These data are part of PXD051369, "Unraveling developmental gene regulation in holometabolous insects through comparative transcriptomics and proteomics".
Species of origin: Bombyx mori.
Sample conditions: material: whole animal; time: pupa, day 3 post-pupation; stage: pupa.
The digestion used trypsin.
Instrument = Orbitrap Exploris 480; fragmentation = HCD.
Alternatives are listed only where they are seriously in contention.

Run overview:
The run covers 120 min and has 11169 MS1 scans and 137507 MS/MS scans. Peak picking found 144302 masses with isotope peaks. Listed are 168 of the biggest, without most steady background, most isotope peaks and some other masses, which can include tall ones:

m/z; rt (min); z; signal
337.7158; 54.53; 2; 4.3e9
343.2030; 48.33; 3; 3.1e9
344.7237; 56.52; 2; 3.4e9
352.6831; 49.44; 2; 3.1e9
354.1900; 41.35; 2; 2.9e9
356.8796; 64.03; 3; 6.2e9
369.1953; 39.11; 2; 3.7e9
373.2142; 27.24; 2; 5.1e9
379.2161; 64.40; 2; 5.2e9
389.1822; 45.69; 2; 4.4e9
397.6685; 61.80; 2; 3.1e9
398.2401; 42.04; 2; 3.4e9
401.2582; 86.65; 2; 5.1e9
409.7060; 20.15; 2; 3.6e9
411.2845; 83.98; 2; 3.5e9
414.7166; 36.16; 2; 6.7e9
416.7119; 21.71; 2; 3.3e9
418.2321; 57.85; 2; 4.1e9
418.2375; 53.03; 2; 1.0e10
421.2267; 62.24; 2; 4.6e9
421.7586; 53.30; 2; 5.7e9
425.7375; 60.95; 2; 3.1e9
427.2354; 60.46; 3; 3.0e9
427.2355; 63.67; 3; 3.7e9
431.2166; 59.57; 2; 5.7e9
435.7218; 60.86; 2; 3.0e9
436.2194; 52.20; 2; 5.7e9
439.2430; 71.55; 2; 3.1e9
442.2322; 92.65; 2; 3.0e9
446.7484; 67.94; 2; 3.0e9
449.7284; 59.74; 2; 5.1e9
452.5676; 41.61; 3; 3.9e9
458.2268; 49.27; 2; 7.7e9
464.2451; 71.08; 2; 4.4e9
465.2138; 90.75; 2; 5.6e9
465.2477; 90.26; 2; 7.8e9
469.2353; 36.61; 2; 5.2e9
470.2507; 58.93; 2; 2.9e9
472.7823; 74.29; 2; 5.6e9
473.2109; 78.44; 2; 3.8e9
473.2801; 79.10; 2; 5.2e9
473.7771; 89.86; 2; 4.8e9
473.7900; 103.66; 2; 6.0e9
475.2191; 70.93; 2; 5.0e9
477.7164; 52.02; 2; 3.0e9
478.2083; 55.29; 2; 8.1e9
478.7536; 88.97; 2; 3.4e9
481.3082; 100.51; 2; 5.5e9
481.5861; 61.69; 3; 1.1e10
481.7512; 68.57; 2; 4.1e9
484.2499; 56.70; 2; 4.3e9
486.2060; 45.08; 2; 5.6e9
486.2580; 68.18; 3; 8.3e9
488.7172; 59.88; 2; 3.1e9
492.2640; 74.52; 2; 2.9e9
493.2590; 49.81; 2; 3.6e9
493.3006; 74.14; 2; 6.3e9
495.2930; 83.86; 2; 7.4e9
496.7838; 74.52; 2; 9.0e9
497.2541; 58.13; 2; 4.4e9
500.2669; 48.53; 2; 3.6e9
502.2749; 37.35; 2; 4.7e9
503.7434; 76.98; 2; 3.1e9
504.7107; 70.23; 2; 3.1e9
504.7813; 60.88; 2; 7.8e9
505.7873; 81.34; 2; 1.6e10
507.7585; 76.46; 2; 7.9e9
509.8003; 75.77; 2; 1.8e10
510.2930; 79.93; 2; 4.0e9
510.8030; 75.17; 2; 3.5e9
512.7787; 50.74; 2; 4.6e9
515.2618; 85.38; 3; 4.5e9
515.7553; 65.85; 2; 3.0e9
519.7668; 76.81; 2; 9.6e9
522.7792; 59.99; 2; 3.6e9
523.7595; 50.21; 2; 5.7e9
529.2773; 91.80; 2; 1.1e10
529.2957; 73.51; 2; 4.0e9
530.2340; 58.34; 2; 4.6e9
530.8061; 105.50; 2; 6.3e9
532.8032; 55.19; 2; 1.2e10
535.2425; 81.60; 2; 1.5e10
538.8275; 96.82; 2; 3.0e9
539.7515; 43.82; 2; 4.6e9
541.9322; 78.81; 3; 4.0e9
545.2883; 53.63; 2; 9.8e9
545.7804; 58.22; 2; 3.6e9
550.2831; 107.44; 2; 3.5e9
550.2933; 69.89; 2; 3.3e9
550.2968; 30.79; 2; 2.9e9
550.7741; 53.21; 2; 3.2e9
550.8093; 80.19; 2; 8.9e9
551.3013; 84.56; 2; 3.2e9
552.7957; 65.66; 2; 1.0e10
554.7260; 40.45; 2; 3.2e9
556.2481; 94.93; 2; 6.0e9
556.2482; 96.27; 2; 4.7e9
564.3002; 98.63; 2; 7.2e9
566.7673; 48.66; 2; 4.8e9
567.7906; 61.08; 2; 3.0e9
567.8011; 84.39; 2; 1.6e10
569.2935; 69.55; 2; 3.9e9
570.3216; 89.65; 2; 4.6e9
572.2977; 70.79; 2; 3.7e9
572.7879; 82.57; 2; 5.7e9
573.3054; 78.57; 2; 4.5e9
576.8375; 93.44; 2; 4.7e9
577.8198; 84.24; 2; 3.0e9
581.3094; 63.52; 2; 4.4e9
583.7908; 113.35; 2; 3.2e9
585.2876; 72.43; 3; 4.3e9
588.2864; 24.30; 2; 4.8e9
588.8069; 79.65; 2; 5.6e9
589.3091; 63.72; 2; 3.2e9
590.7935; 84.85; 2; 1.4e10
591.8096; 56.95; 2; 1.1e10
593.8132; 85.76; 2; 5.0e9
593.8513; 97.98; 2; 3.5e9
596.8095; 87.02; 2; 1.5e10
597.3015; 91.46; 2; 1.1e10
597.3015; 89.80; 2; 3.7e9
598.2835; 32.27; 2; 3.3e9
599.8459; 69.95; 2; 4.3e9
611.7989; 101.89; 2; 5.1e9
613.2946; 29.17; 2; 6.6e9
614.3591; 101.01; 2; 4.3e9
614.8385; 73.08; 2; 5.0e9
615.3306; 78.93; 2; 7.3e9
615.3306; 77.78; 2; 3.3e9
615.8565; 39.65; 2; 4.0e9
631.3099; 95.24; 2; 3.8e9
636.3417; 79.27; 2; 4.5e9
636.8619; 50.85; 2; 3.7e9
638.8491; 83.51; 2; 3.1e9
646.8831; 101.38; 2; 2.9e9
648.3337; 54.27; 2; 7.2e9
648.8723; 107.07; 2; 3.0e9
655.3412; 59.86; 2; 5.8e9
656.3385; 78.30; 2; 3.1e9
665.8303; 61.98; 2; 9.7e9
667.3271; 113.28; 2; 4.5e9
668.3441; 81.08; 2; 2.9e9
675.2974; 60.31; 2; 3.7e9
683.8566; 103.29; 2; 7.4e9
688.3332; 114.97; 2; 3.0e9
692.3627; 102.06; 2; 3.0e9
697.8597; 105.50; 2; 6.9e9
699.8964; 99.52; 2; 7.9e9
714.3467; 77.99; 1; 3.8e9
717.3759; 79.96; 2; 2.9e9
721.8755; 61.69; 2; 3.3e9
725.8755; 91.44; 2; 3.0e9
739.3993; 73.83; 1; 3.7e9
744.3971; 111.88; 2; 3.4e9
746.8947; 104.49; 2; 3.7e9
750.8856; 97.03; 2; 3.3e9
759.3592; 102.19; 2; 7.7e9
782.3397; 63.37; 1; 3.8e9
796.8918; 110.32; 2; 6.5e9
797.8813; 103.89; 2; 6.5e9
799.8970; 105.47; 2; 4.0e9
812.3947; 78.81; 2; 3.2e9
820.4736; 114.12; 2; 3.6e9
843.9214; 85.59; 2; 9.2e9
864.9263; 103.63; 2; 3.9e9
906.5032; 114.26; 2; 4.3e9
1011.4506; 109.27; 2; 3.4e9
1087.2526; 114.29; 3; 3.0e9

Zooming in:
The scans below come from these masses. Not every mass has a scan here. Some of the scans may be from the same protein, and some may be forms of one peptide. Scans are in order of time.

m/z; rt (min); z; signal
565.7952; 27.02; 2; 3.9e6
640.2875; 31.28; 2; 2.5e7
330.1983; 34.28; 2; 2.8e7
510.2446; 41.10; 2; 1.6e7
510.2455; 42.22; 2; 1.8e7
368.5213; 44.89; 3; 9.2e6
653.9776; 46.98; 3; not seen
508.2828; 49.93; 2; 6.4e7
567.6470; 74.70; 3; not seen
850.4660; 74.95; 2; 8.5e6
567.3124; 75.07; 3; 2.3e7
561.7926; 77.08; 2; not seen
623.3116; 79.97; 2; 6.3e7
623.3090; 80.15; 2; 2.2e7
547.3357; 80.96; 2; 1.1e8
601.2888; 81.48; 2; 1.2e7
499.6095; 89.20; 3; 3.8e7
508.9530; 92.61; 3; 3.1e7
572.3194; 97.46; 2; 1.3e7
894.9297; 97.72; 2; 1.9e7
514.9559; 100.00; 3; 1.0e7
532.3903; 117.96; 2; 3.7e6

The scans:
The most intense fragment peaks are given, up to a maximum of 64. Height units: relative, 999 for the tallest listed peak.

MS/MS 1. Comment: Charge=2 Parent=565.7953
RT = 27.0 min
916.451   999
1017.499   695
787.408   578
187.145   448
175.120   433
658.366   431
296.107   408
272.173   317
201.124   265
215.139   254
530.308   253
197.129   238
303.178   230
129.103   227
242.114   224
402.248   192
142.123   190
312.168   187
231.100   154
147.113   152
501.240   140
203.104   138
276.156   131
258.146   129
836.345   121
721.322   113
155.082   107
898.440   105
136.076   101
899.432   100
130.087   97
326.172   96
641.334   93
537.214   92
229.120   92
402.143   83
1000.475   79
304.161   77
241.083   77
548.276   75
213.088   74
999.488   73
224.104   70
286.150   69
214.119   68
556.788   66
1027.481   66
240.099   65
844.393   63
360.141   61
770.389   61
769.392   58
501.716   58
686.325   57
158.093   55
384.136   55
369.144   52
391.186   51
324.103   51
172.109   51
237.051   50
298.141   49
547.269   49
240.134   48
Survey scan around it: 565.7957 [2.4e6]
Explained peaks:
mz,ion
175.120,y1
303.178,y2
402.248,y3
530.308,y4
658.366,y5
787.408,y6
916.451,y7
1017.499,y8
215.139,b2
158.093,y1-NH3
286.150,y2-NH3
641.334,y5-NH3
769.392,y6-H2O
770.389,y6-NH3
898.440,y7-H2O
899.432,y7-NH3
999.488,y8-H2O
1000.475,y8-NH3
197.129,b2-H2O
326.172,b3-H2O
187.145,a2
556.788,precursor-H2O 2+
203.104,int(TE-CO)
213.088,int(TE-H2O)
231.100,int(TE)
360.141,int(TEE)
Top candidate: ITEEQQVQR
Conf.: secure
From: Golgi resident protein GCP60 (A0A8R1WI82)

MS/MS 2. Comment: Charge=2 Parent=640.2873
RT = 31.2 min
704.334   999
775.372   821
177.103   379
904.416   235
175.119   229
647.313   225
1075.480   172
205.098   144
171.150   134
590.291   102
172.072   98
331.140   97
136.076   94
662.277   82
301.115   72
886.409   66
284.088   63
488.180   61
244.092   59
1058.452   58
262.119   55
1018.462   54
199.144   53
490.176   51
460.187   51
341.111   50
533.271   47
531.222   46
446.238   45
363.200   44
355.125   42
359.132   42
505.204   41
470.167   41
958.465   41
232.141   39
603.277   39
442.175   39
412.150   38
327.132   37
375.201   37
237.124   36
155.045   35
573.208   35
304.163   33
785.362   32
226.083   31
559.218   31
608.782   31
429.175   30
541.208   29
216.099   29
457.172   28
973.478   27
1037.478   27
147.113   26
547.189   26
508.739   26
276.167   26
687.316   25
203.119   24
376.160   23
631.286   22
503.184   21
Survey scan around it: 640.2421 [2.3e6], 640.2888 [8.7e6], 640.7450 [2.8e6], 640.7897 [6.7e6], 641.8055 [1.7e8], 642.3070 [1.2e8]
Explained peaks:
mz,ion
175.119,y1
304.163,y2
375.201,y3
446.238,y4
533.271,y5
590.291,y6
647.313,y7
704.334,y8
775.372,y9
904.416,y10
1018.462,y11
1075.480,y12
205.098,b2
262.119,b3
376.160,b4
505.204,b5
886.409,y10-H2O
1058.452,y12-NH3
359.132,b4-NH3
488.180,b5-NH3
559.218,b6-NH3
177.103,a2
631.286,precursor-H2O 2+
172.072,int(GN)
216.099,int(GSA)
226.083,int(NE-H2O)
244.092,int(NE)
301.115,int(GNE)
Top candidate: GFGNEAGGGSAAER
Conf.: secure
From: RNA-binding protein 8A (Y14, Q1HQB4)

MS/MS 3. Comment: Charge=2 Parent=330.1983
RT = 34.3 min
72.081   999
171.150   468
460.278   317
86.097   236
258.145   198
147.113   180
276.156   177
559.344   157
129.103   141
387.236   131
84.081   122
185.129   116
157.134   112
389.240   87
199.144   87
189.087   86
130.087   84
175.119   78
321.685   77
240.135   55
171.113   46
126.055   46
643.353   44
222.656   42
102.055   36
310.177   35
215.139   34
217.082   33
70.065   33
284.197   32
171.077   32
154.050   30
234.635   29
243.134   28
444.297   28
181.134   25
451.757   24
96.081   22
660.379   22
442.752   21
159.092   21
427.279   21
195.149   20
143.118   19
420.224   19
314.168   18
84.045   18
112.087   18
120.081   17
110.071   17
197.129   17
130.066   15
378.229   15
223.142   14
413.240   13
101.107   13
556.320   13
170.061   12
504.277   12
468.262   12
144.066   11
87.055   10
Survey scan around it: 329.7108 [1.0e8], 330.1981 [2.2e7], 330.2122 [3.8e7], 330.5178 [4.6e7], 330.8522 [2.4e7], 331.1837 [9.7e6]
Explained peaks: no ion series assigned
Top candidate: none found

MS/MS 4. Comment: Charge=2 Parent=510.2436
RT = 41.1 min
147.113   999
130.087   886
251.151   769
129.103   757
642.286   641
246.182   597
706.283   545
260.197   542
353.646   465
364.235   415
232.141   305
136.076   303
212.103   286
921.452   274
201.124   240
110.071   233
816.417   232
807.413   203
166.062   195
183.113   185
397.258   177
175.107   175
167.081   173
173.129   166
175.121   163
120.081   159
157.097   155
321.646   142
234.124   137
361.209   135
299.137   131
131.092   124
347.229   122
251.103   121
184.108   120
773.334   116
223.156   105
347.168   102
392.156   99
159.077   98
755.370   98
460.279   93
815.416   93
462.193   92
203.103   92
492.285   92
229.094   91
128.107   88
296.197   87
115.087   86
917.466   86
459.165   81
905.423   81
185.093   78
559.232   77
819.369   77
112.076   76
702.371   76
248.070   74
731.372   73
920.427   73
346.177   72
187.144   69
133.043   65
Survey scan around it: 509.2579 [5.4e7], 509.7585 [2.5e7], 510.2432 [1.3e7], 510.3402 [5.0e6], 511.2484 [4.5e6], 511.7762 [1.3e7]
Explained peaks:
mz,ion
175.121,y1
347.168,y3
462.193,y4
706.283,y6
353.646,y6 2+
819.369,y7
201.124,b2
642.286,y6-CH4SO
321.646,y6-CH4SO 2+
755.370,y7-CH4SO
183.113,b2-H2O
296.197,b3-H2O
173.129,a2
Top candidate: VTIPM[Oxidation]DGDR
Conf.: secure
From: ZP domain-containing protein (A0A8R2M272)

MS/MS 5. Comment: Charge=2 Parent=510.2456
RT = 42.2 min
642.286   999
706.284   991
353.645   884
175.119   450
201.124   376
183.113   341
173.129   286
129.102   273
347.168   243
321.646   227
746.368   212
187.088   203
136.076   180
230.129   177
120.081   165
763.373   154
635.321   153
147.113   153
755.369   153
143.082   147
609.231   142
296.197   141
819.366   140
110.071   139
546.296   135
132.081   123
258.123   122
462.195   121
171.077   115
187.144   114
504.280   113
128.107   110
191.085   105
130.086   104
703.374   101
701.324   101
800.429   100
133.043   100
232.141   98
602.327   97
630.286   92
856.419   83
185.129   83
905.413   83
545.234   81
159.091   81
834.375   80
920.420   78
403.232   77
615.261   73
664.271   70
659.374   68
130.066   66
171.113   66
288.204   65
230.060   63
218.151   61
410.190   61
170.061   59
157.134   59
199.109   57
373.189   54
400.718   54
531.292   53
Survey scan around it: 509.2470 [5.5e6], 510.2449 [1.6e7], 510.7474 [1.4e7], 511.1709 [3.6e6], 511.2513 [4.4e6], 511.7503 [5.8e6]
Same precursor as scan 4. Recurring here: that scan's b2, y1, y3, y4, y6, y6 2+ and y7.
Explained peaks:
mz,ion
175.119,y1
347.168,y3
462.195,y4
609.231,y5
706.284,y6
353.645,y6 2+
819.366,y7
410.190,y7 2+
920.420,y8
201.124,b2
545.234,y5-CH4SO
642.286,y6-CH4SO
321.646,y6-CH4SO 2+
755.369,y7-CH4SO
856.419,y8-CH4SO
183.113,b2-H2O
296.197,b3-H2O
173.129,a2
Top candidate: VTIPM[Oxidation]DGDR
Conf.: secure
From: ZP domain-containing protein (A0A8R2M272)

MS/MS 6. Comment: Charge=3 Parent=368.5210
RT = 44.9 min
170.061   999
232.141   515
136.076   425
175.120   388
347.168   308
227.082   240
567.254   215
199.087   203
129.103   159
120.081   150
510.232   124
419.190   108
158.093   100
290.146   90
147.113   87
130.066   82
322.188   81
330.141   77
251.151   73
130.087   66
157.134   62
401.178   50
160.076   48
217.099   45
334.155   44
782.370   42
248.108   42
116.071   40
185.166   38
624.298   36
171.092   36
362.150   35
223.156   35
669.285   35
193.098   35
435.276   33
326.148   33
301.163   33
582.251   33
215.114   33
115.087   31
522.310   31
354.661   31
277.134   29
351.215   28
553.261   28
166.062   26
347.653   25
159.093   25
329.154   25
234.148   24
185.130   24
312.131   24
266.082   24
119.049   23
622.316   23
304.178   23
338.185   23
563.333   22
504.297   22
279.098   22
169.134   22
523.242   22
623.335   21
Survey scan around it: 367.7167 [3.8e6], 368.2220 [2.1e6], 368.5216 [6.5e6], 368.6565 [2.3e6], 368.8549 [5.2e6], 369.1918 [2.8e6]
Explained peaks:
mz,ion
175.120,y1
290.146,y2
419.190,y3
582.251,y4
669.285,y5
782.370,y6
185.130,b2
322.188,b3
435.276,b4
522.310,b5
158.093,y1-NH3
401.178,y3-H2O
304.178,b3-H2O
504.297,b5-H2O
157.134,a2
338.185,int(HLS)
136.076,immonium Y
Top candidate: AIHLSYEDR
Conf.: secure
From: Golgi resident protein GCP60 (A0A8R1WI82)

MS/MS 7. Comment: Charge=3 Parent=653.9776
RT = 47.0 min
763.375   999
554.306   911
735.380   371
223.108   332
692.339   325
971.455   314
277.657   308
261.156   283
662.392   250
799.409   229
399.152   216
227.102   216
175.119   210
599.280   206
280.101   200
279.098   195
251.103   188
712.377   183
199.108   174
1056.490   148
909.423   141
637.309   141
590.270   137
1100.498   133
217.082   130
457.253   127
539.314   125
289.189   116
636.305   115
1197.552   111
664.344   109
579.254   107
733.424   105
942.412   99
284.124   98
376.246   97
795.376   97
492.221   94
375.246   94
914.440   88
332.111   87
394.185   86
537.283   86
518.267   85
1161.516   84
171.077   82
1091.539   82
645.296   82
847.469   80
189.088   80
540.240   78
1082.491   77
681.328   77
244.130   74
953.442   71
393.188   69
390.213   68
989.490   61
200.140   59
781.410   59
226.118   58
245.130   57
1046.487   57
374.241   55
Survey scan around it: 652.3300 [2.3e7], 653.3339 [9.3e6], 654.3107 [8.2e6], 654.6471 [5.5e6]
Explained peaks:
mz,ion
175.119,y1
457.253,y4
554.306,y5
277.657,y5 2+
712.377,y7
799.409,y8
914.440,y9
971.455,y10
1100.498,y11
1197.552,y12
599.280,y12 2+
492.221,b4
579.254,b5
692.339,b6
763.375,b7
1046.487,b10
1161.516,b11
537.283,y5-NH3
953.442,y10-H2O
1082.491,y11-H2O
590.270,y12-H2O 2+
664.344,a6
735.380,a7
199.108,int(TP)
226.118,int(PQ)
227.102,int(PE)
251.103,int(YD-CO)
279.098,int(YD)
284.124,int(PEG)
399.152,int(PEGD)
Top candidate: GRYDSLAPEGDSGTPGPQR
Conf.: secure
From: RNA-binding protein 8A (Y14, Q1HQB4)

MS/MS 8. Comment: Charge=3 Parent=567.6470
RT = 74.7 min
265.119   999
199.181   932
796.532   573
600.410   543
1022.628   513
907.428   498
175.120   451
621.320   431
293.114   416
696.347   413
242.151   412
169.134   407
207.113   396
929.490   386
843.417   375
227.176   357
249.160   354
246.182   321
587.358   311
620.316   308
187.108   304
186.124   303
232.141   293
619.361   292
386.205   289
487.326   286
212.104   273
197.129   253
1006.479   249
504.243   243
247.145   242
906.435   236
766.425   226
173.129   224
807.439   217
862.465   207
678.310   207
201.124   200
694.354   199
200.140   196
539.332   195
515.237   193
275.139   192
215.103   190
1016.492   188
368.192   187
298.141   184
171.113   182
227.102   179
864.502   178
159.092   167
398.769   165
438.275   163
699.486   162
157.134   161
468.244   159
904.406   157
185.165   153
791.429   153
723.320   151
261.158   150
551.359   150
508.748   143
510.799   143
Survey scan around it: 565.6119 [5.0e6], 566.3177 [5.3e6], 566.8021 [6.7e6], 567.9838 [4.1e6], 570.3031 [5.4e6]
Explained peaks:
mz,ion
246.182,y2
487.326,y5
600.410,y6
796.532,y8
398.769,y8 2+
1022.628,y10
293.114,b2
678.310,b6
904.406,b8
265.119,a2
242.151,int(LGA)
298.141,int(APE)
386.205,int(EGKA)
438.275,int(PVLGA)
551.359,int(PVLGAI)
Top candidate: YEEGKAPEPVLGAIVK at M+1
Conf.: probable
From: ZP domain-containing protein (A0A8R2M272)

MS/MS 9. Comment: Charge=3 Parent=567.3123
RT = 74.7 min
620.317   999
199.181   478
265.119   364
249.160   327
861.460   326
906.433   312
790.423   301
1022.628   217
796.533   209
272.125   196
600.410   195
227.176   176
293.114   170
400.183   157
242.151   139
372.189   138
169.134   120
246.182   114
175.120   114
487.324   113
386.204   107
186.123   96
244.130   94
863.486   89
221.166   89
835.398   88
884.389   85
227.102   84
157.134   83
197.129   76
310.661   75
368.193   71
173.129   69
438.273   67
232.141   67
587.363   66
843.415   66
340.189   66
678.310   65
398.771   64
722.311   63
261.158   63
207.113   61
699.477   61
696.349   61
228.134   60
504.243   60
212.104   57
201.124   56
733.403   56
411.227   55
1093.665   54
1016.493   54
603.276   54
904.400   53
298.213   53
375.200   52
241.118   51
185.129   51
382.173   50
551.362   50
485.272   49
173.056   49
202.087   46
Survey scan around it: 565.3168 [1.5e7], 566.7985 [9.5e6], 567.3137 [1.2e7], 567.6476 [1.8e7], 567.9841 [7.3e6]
Explained peaks:
mz,ion
246.182,y2
487.324,y5
600.410,y6
699.477,y7
796.533,y8
398.771,y8 2+
1022.628,y10
1093.665,y11
293.114,b2
678.310,b6
904.400,b8
265.119,a2
242.151,int(LGA)
386.204,int(EGKA)
438.273,int(PVLGA)
Top candidate: YEEGKAPEPVLGAIVK
Conf.: secure
From: ZP domain-containing protein (A0A8R2M272)
Probably mixed in: DGVAGIPGSFGR (2+), giving b2 173.056, y1 175.120, y2 232.141, b3 272.125, b5 400.183, y6 620.317, y7 733.403, y8 790.423, y9 861.460

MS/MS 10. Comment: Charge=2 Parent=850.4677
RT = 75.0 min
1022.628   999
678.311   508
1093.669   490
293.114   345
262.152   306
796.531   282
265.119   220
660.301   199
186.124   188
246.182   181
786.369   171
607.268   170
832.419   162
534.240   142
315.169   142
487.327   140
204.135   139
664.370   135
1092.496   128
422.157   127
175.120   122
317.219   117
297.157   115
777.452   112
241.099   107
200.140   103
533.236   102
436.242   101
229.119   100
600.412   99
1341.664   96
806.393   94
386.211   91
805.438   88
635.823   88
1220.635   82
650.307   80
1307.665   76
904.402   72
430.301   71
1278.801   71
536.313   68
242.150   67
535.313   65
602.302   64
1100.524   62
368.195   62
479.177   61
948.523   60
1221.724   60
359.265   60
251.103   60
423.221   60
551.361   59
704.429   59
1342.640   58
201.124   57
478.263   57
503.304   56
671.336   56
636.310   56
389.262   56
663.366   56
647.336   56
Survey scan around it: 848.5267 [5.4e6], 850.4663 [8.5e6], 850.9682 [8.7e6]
Same neutral mass as scan 9, in a different charge state and at about the same time. The peaks in common include that scan's b6, b8, y2, y5, y6, y8, y10 and y11.
Explained peaks:
mz,ion
246.182,y2
359.265,y3
430.301,y4
487.327,y5
600.412,y6
796.531,y8
1022.628,y10
1093.669,y11
1278.801,y13
293.114,b2
422.157,b3
479.177,b4
607.268,b5
678.311,b6
904.402,b8
1100.524,b10
635.823,b12 2+
1341.664,b13
671.336,b13 2+
503.304,y10-NH3 2+
660.301,b6-H2O
265.119,a2
186.124,int(GK)
200.140,int(KA)
242.150,int(LGA)
297.157,int(EGK-H2O)
315.169,int(EGK)
Top candidate: YEEGKAPEPVLGAIVK
Conf.: secure
From: ZP domain-containing protein (A0A8R2M272)

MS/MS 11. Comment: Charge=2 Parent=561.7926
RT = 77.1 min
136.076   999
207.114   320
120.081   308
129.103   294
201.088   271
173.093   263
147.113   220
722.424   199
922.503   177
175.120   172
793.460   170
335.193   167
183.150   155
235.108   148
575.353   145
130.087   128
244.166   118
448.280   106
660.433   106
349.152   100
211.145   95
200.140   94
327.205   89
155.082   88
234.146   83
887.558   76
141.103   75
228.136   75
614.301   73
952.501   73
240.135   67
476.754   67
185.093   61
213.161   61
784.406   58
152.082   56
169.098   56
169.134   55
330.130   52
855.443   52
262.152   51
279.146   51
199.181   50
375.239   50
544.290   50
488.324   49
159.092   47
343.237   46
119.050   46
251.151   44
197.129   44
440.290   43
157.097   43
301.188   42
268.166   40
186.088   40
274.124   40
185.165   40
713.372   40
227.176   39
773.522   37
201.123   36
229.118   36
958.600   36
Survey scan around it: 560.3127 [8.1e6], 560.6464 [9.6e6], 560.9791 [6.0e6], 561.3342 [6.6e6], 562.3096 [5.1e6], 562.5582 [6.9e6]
Explained peaks:
mz,ion
175.120,y1
262.152,y2
375.239,y3
488.324,y4
575.353,y5
722.424,y6
793.460,y7
922.503,y8
201.088,b2
330.130,b3
173.093,a2
120.081,immonium F
Top candidate: AEEAFSLISR
Conf.: secure
From: HECT domain-containing protein (A0A8R2LWW8)
Probably mixed in: YANLVIITSK (2+), giving y1 147.113, y2 234.146, b2 235.108, y3 335.193, b3 349.152, y4 448.280, y6 660.433, y8 887.558, y9 958.600

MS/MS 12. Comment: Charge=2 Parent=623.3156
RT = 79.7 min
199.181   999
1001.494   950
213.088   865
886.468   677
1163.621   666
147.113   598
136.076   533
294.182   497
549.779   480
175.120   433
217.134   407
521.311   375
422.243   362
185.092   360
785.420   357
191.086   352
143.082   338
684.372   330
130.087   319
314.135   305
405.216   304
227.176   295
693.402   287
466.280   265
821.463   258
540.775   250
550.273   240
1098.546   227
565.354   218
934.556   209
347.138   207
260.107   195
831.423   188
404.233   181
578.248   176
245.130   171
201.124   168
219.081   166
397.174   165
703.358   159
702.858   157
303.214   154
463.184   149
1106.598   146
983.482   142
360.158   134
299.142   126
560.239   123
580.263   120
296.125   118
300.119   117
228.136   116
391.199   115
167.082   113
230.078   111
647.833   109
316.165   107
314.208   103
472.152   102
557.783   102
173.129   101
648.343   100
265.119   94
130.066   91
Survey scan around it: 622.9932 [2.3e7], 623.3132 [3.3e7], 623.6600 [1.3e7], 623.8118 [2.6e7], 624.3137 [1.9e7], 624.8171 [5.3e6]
Explained peaks:
mz,ion
147.113,y1
294.182,y2
422.243,y3
521.311,y4
684.372,y5
785.420,y6
886.468,y7
1001.494,y8
1098.546,y9
549.779,y9 2+
245.130,b2
360.158,b3
130.087,y1-NH3
404.233,y3-H2O
405.216,y3-NH3
983.482,y8-H2O
540.775,y9-H2O 2+
217.134,a2
185.092,int(PD-CO)
213.088,int(PD)
228.136,int(VQ)
265.119,int(TY)
296.125,int(PDT-H2O)
314.135,int(PDT)
391.199,int(YVQ)
578.248,int(PDTTY)
136.076,immonium Y
Top candidate: FPDTTYVQFK
Conf.: probable
From: ZP domain-containing protein (A0A8R2M272)

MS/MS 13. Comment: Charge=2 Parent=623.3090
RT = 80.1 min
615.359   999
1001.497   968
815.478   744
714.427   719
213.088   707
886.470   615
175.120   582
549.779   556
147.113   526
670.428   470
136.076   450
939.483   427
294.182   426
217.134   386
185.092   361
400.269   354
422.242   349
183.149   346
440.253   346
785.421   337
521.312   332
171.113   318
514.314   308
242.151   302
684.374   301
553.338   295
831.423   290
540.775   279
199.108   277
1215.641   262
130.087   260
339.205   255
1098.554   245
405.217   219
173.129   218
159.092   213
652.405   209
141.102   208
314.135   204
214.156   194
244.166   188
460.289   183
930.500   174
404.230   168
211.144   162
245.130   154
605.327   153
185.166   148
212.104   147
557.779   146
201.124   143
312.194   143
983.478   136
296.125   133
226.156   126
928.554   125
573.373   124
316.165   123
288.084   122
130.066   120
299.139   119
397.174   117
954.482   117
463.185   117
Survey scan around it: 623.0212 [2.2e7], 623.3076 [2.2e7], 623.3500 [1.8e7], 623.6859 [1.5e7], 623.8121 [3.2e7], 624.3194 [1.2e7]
The same precursor as scan 12 and at about the same time. Recurring here: that scan's y3, y4, y5, y6, y7, y8, y9 and y9 2+.
Explained peaks:
mz,ion
147.113,y1
294.182,y2
422.242,y3
521.312,y4
684.374,y5
785.421,y6
886.470,y7
1001.497,y8
1098.554,y9
549.779,y9 2+
245.130,b2
130.087,y1-NH3
404.230,y3-H2O
405.217,y3-NH3
983.478,y8-H2O
540.775,y9-H2O 2+
217.134,a2
296.125,int(PDT-H2O)
314.135,int(PDT)
136.076,immonium Y
Top candidate: FPDTTYVQFK
Conf.: probable
From: ZP domain-containing protein (A0A8R2M272)
Probably mixed in: TPIQIVGDDLTVTNPKR (3+), giving y1 175.120, b2 199.108, b3 312.194, y3 400.269, b4 440.253, y4 514.314, b5 553.338, y5 615.359, b6 652.405, y6 714.427, y7 815.478, b9 939.483, y11 1215.641

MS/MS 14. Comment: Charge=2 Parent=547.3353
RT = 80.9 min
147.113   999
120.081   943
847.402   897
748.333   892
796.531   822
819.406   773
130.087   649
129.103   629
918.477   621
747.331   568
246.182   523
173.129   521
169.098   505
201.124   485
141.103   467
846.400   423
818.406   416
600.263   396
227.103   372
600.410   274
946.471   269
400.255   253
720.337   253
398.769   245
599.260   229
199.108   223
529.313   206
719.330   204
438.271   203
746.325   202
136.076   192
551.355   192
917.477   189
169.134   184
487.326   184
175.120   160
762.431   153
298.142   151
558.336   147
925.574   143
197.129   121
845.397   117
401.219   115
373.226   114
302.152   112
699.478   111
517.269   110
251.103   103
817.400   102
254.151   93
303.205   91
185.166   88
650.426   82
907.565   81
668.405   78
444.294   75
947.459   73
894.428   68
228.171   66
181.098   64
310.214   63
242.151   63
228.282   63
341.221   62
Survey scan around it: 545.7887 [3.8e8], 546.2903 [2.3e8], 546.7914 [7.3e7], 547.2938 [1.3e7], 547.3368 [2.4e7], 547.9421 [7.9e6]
Compared with scan 9, this peptide measures about 606.26 Da lighter. Recurring here: scan 9's y2, y5, y6, y7, y8 and y8 2+. Moved by the same mass: scan 9's b8 to 298.142 (b3 here).
Explained peaks:
mz,ion
147.113,y1
246.182,y2
487.326,y5
600.410,y6
699.478,y7
796.531,y8
398.769,y8 2+
925.574,y9
169.098,b2
298.142,b3
129.103,y1-H2O
130.087,y1-NH3
228.171,y2-H2O
907.565,y9-H2O
141.103,a2
242.151,int(LGA)
310.214,int(PVL)
341.221,int(VLGA)
438.271,int(PVLGA)
551.355,int(PVLGAI)
Top candidate: APEPVLGAIVK
Conf.: secure
From: ZP domain-containing protein (A0A8R2M272)

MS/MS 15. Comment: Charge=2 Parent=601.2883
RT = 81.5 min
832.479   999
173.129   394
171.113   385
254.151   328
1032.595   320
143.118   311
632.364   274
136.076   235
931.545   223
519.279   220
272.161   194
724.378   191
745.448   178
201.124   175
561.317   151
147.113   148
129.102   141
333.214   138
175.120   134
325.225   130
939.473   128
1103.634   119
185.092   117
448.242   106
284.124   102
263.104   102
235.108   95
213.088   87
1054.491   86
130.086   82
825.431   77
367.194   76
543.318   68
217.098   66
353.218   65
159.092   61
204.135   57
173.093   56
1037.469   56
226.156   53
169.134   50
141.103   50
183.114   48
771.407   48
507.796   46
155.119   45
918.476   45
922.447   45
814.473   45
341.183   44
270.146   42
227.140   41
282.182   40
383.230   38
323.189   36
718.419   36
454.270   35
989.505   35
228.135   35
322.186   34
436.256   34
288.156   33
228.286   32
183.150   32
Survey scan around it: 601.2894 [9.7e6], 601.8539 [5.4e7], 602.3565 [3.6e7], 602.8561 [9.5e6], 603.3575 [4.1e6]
Explained peaks:
mz,ion
175.120,y1
561.317,y4
724.378,y5
825.431,y6
939.473,y7
1054.491,y8
263.104,b2
922.447,y7-NH3
1037.469,y8-NH3
235.108,a2
136.076,immonium Y
159.092,immonium W
Top candidate: FDNTYSLWR
Conf.: secure
From: Golgi resident protein GCP60 (A0A8R1WI82)
Probably mixed in: VATVSLLADSVK (2+), giving y1 147.113, b2 171.113, b3 272.161, y3 333.214, y4 448.242, y5 519.279, y6 632.364, y7 745.448, y8 832.479, y9 931.545, y10 1032.595, y11 1103.634

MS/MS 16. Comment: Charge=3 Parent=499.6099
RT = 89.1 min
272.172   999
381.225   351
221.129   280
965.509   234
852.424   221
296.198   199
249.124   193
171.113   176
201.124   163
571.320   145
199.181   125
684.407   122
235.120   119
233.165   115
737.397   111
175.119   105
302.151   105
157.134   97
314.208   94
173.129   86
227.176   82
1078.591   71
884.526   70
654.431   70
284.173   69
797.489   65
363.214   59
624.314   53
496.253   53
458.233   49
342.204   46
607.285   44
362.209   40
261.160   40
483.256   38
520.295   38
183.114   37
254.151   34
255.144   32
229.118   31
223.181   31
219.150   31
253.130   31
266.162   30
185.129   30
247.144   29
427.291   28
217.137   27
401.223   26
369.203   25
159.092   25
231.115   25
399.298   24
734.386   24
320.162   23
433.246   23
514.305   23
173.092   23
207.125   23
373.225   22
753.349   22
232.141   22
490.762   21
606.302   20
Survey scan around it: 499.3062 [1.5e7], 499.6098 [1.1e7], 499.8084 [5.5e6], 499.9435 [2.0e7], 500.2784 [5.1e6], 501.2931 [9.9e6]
Explained peaks:
mz,ion
284.173,y2
381.225,y3
496.253,y4
624.314,y5
737.397,y6
369.203,y6 2+
852.424,y7
965.509,y8
483.256,y8 2+
1078.591,y9
171.113,b2
266.162,y2-H2O
363.214,y3-H2O
606.302,y5-H2O
607.285,y5-NH3
254.151,b3-H2O
401.223,b4-H2O
514.305,b5-H2O
302.151,int(ATF-H2O)
320.162,int(ATF)
342.204,int(ILD)
362.209,int(TFI)
433.246,int(ATFI)
Top candidate: VATFILDLQDPHK
Conf.: secure
From: ZP domain-containing protein (A0A8R2M272)
Probably mixed in: LSLLLADPR (2+), giving y1 175.119, b2 201.124, y2 272.172, b3 314.208, b4 427.291, y5 571.320, y6 684.407, y7 797.489, y8 884.526

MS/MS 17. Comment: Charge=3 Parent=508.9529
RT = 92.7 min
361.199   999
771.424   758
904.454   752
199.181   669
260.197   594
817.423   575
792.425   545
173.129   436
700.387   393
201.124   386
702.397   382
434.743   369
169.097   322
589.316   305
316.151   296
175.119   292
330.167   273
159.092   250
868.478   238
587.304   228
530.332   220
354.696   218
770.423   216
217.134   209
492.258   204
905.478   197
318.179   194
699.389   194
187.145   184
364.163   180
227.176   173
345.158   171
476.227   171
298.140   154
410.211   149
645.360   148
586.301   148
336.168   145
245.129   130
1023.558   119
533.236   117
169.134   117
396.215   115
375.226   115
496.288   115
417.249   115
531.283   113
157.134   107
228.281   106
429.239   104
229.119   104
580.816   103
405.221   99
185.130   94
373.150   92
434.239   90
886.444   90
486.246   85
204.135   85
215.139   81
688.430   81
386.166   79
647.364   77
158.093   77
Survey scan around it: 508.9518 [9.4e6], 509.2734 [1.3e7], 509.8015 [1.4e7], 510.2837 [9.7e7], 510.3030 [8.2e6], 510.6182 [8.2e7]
Explained peaks: no ion series assigned
Top candidate: no reliable match

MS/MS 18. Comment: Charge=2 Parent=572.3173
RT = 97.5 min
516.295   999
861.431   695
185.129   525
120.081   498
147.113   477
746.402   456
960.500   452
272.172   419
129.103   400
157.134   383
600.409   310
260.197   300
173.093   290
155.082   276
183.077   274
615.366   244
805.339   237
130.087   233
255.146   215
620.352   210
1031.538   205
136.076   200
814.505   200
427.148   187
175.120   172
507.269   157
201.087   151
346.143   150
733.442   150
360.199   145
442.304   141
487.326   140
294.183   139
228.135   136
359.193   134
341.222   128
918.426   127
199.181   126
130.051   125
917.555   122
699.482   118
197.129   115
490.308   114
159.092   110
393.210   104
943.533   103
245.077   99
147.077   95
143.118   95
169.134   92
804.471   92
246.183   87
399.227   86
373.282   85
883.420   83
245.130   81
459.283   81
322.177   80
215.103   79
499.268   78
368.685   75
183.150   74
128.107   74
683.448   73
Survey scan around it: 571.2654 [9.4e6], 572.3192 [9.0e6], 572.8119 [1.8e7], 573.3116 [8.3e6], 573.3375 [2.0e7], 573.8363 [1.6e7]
Explained peaks:
mz,ion
147.113,y1
260.197,y2
373.282,y3
487.326,y4
600.409,y5
699.482,y6
814.505,y7
201.087,b2
129.103,y1-H2O
130.087,y1-NH3
183.077,b2-H2O
427.148,b4-H2O
173.093,a2
341.222,int(LNL)
Top candidate: EAEDVLNLLK
Conf.: secure
From: ZP domain-containing protein (A0A8R2M272)

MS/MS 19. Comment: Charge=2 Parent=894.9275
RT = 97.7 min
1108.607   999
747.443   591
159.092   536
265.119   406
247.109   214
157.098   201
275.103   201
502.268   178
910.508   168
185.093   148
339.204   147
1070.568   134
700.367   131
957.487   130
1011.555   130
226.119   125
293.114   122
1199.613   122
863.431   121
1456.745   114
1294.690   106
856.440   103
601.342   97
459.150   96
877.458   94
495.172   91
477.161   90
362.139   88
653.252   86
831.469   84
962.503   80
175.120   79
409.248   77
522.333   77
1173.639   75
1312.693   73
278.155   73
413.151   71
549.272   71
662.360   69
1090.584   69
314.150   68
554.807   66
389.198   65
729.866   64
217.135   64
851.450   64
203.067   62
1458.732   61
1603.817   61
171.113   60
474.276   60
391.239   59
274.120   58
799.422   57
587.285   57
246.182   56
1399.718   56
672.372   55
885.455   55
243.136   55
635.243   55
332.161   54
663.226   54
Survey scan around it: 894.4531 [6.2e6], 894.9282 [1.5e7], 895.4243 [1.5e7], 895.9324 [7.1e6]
Explained peaks:
mz,ion
246.182,y2
409.248,y3
522.333,y4
747.443,y6
910.508,y7
1011.555,y8
1108.607,y9
554.807,y9 2+
1294.690,y10
293.114,b2
495.172,b4
275.103,b2-H2O
362.139,b3-H2O
477.161,b4-H2O
265.119,a2
203.067,int(SD)
226.119,int(PQ)
339.204,int(PQL)
502.268,int(YPQL)
587.285,int(PTYPQ)
700.367,int(PTYPQL)
159.092,immonium W
Top candidate: EYSDWPTYPQLYVK
Conf.: secure
From: Glutaredoxin 3 (101740651, A0A8R2QS10)
Probably mixed in: SPFGSLELTGHLGDVMK (2+), giving b2 185.093, y2 278.155, b3 332.161, y5 549.272, y6 662.360, y8 856.440, y9 957.487, y10 1070.568, y11 1199.613, y12 1312.693, y14 1456.745, y15 1603.817

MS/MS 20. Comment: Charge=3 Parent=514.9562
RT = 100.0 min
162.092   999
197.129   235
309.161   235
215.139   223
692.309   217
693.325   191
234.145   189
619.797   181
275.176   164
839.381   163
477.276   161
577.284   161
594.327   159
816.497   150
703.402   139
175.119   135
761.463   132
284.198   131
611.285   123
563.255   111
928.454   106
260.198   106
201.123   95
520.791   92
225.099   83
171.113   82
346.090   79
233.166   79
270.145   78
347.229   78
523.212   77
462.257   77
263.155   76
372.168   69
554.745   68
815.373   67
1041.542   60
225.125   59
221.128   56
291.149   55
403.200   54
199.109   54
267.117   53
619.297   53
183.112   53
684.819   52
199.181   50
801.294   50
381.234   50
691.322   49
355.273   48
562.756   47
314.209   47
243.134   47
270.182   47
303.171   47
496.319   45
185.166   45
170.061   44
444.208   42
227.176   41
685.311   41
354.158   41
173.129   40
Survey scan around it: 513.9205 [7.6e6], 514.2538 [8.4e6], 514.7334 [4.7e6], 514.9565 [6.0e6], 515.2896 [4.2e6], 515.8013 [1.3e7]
Explained peaks:
mz,ion
260.198,y2
703.402,y6
477.276,y8 2+
520.791,y9 2+
594.327,y10 2+
243.134,b2
355.273,y3-H2O
225.125,b2-H2O
462.257,b8-H2O 2+
577.284,b10-NH3 2+
215.139,a2
Top candidate: ELIFSHLTDNIIK
Conf.: secure
From: HECT domain-containing protein (A0A8R2LWW8)

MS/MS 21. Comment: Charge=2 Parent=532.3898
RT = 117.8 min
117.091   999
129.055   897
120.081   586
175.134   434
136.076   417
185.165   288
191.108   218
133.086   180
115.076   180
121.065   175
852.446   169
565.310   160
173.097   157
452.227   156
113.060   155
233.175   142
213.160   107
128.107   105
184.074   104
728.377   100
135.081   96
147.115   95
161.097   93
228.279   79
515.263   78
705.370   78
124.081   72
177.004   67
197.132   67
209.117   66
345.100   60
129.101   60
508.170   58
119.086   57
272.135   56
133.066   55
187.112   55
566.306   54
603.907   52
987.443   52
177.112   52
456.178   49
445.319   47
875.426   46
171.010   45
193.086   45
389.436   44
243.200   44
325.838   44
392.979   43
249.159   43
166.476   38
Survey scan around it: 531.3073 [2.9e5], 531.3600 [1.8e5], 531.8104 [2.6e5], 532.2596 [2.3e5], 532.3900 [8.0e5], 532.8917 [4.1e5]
Explained peaks: no ion series assigned
Top candidate: no peptide assigned

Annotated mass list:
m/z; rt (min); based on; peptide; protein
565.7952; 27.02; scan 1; ITEEQQVQR; Golgi resident protein GCP60 (A0A8R1WI82)
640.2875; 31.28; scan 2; GFGNEAGGGSAAER; Y14
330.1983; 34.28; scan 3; unknown; -
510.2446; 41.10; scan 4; VTIPM[Oxidation]DGDR; ZP domain-containing protein (A0A8R2M272)
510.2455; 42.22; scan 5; VTIPM[Oxidation]DGDR; ZP domain-containing protein (A0A8R2M272)
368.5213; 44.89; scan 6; AIHLSYEDR; Golgi resident protein GCP60 (A0A8R1WI82)
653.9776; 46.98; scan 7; GRYDSLAPEGDSGTPGPQR; Y14
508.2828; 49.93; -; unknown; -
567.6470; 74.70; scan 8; YEEGKAPEPVLGAIVK at M+1; ZP domain-containing protein (A0A8R2M272)
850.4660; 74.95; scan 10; YEEGKAPEPVLGAIVK; ZP domain-containing protein (A0A8R2M272)
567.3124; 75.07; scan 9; YEEGKAPEPVLGAIVK; ZP domain-containing protein (A0A8R2M272)
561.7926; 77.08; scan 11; AEEAFSLISR; HECT domain-containing protein (A0A8R2LWW8)
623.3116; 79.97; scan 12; FPDTTYVQFK; ZP domain-containing protein (A0A8R2M272)
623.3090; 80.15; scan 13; FPDTTYVQFK; ZP domain-containing protein (A0A8R2M272)
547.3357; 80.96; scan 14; APEPVLGAIVK; ZP domain-containing protein (A0A8R2M272)
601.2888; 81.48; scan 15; FDNTYSLWR; Golgi resident protein GCP60 (A0A8R1WI82)
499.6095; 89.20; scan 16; VATFILDLQDPHK; ZP domain-containing protein (A0A8R2M272)
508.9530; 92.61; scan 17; unknown; -
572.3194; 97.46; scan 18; EAEDVLNLLK; ZP domain-containing protein (A0A8R2M272)
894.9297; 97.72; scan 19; EYSDWPTYPQLYVK; Glutaredoxin 3 (A0A8R2QS10)
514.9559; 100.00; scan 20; ELIFSHLTDNIIK; HECT domain-containing protein (A0A8R2LWW8)
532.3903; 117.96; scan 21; unknown; -

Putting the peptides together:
- Scans 1, 6 and 15: 3 peptides of Golgi resident protein GCP60 (A0A8R1WI82). These scans cover residues 54-62, 172-180 and 456-464 of its 476 residues.
- Scans 2 and 7: 2 peptides of RNA-binding protein 8A (Y14, Q1HQB4). These scans cover residues 37-50 and 54-72 of its 166 residues.
- Scans 4, 5, 8, 9, 10, 12, 13, 14, 16 and 18: 6 peptides of ZP domain-containing protein (A0A8R2M272). These scans cover residues 50-58, 80-92, 160-175, 258-267 and 324-333 of its 397 residues.
- Scans 11 and 20: 2 peptides of HECT domain-containing protein (A0A8R2LWW8). These scans cover residues 491-500 and 508-520 of its 1073 residues.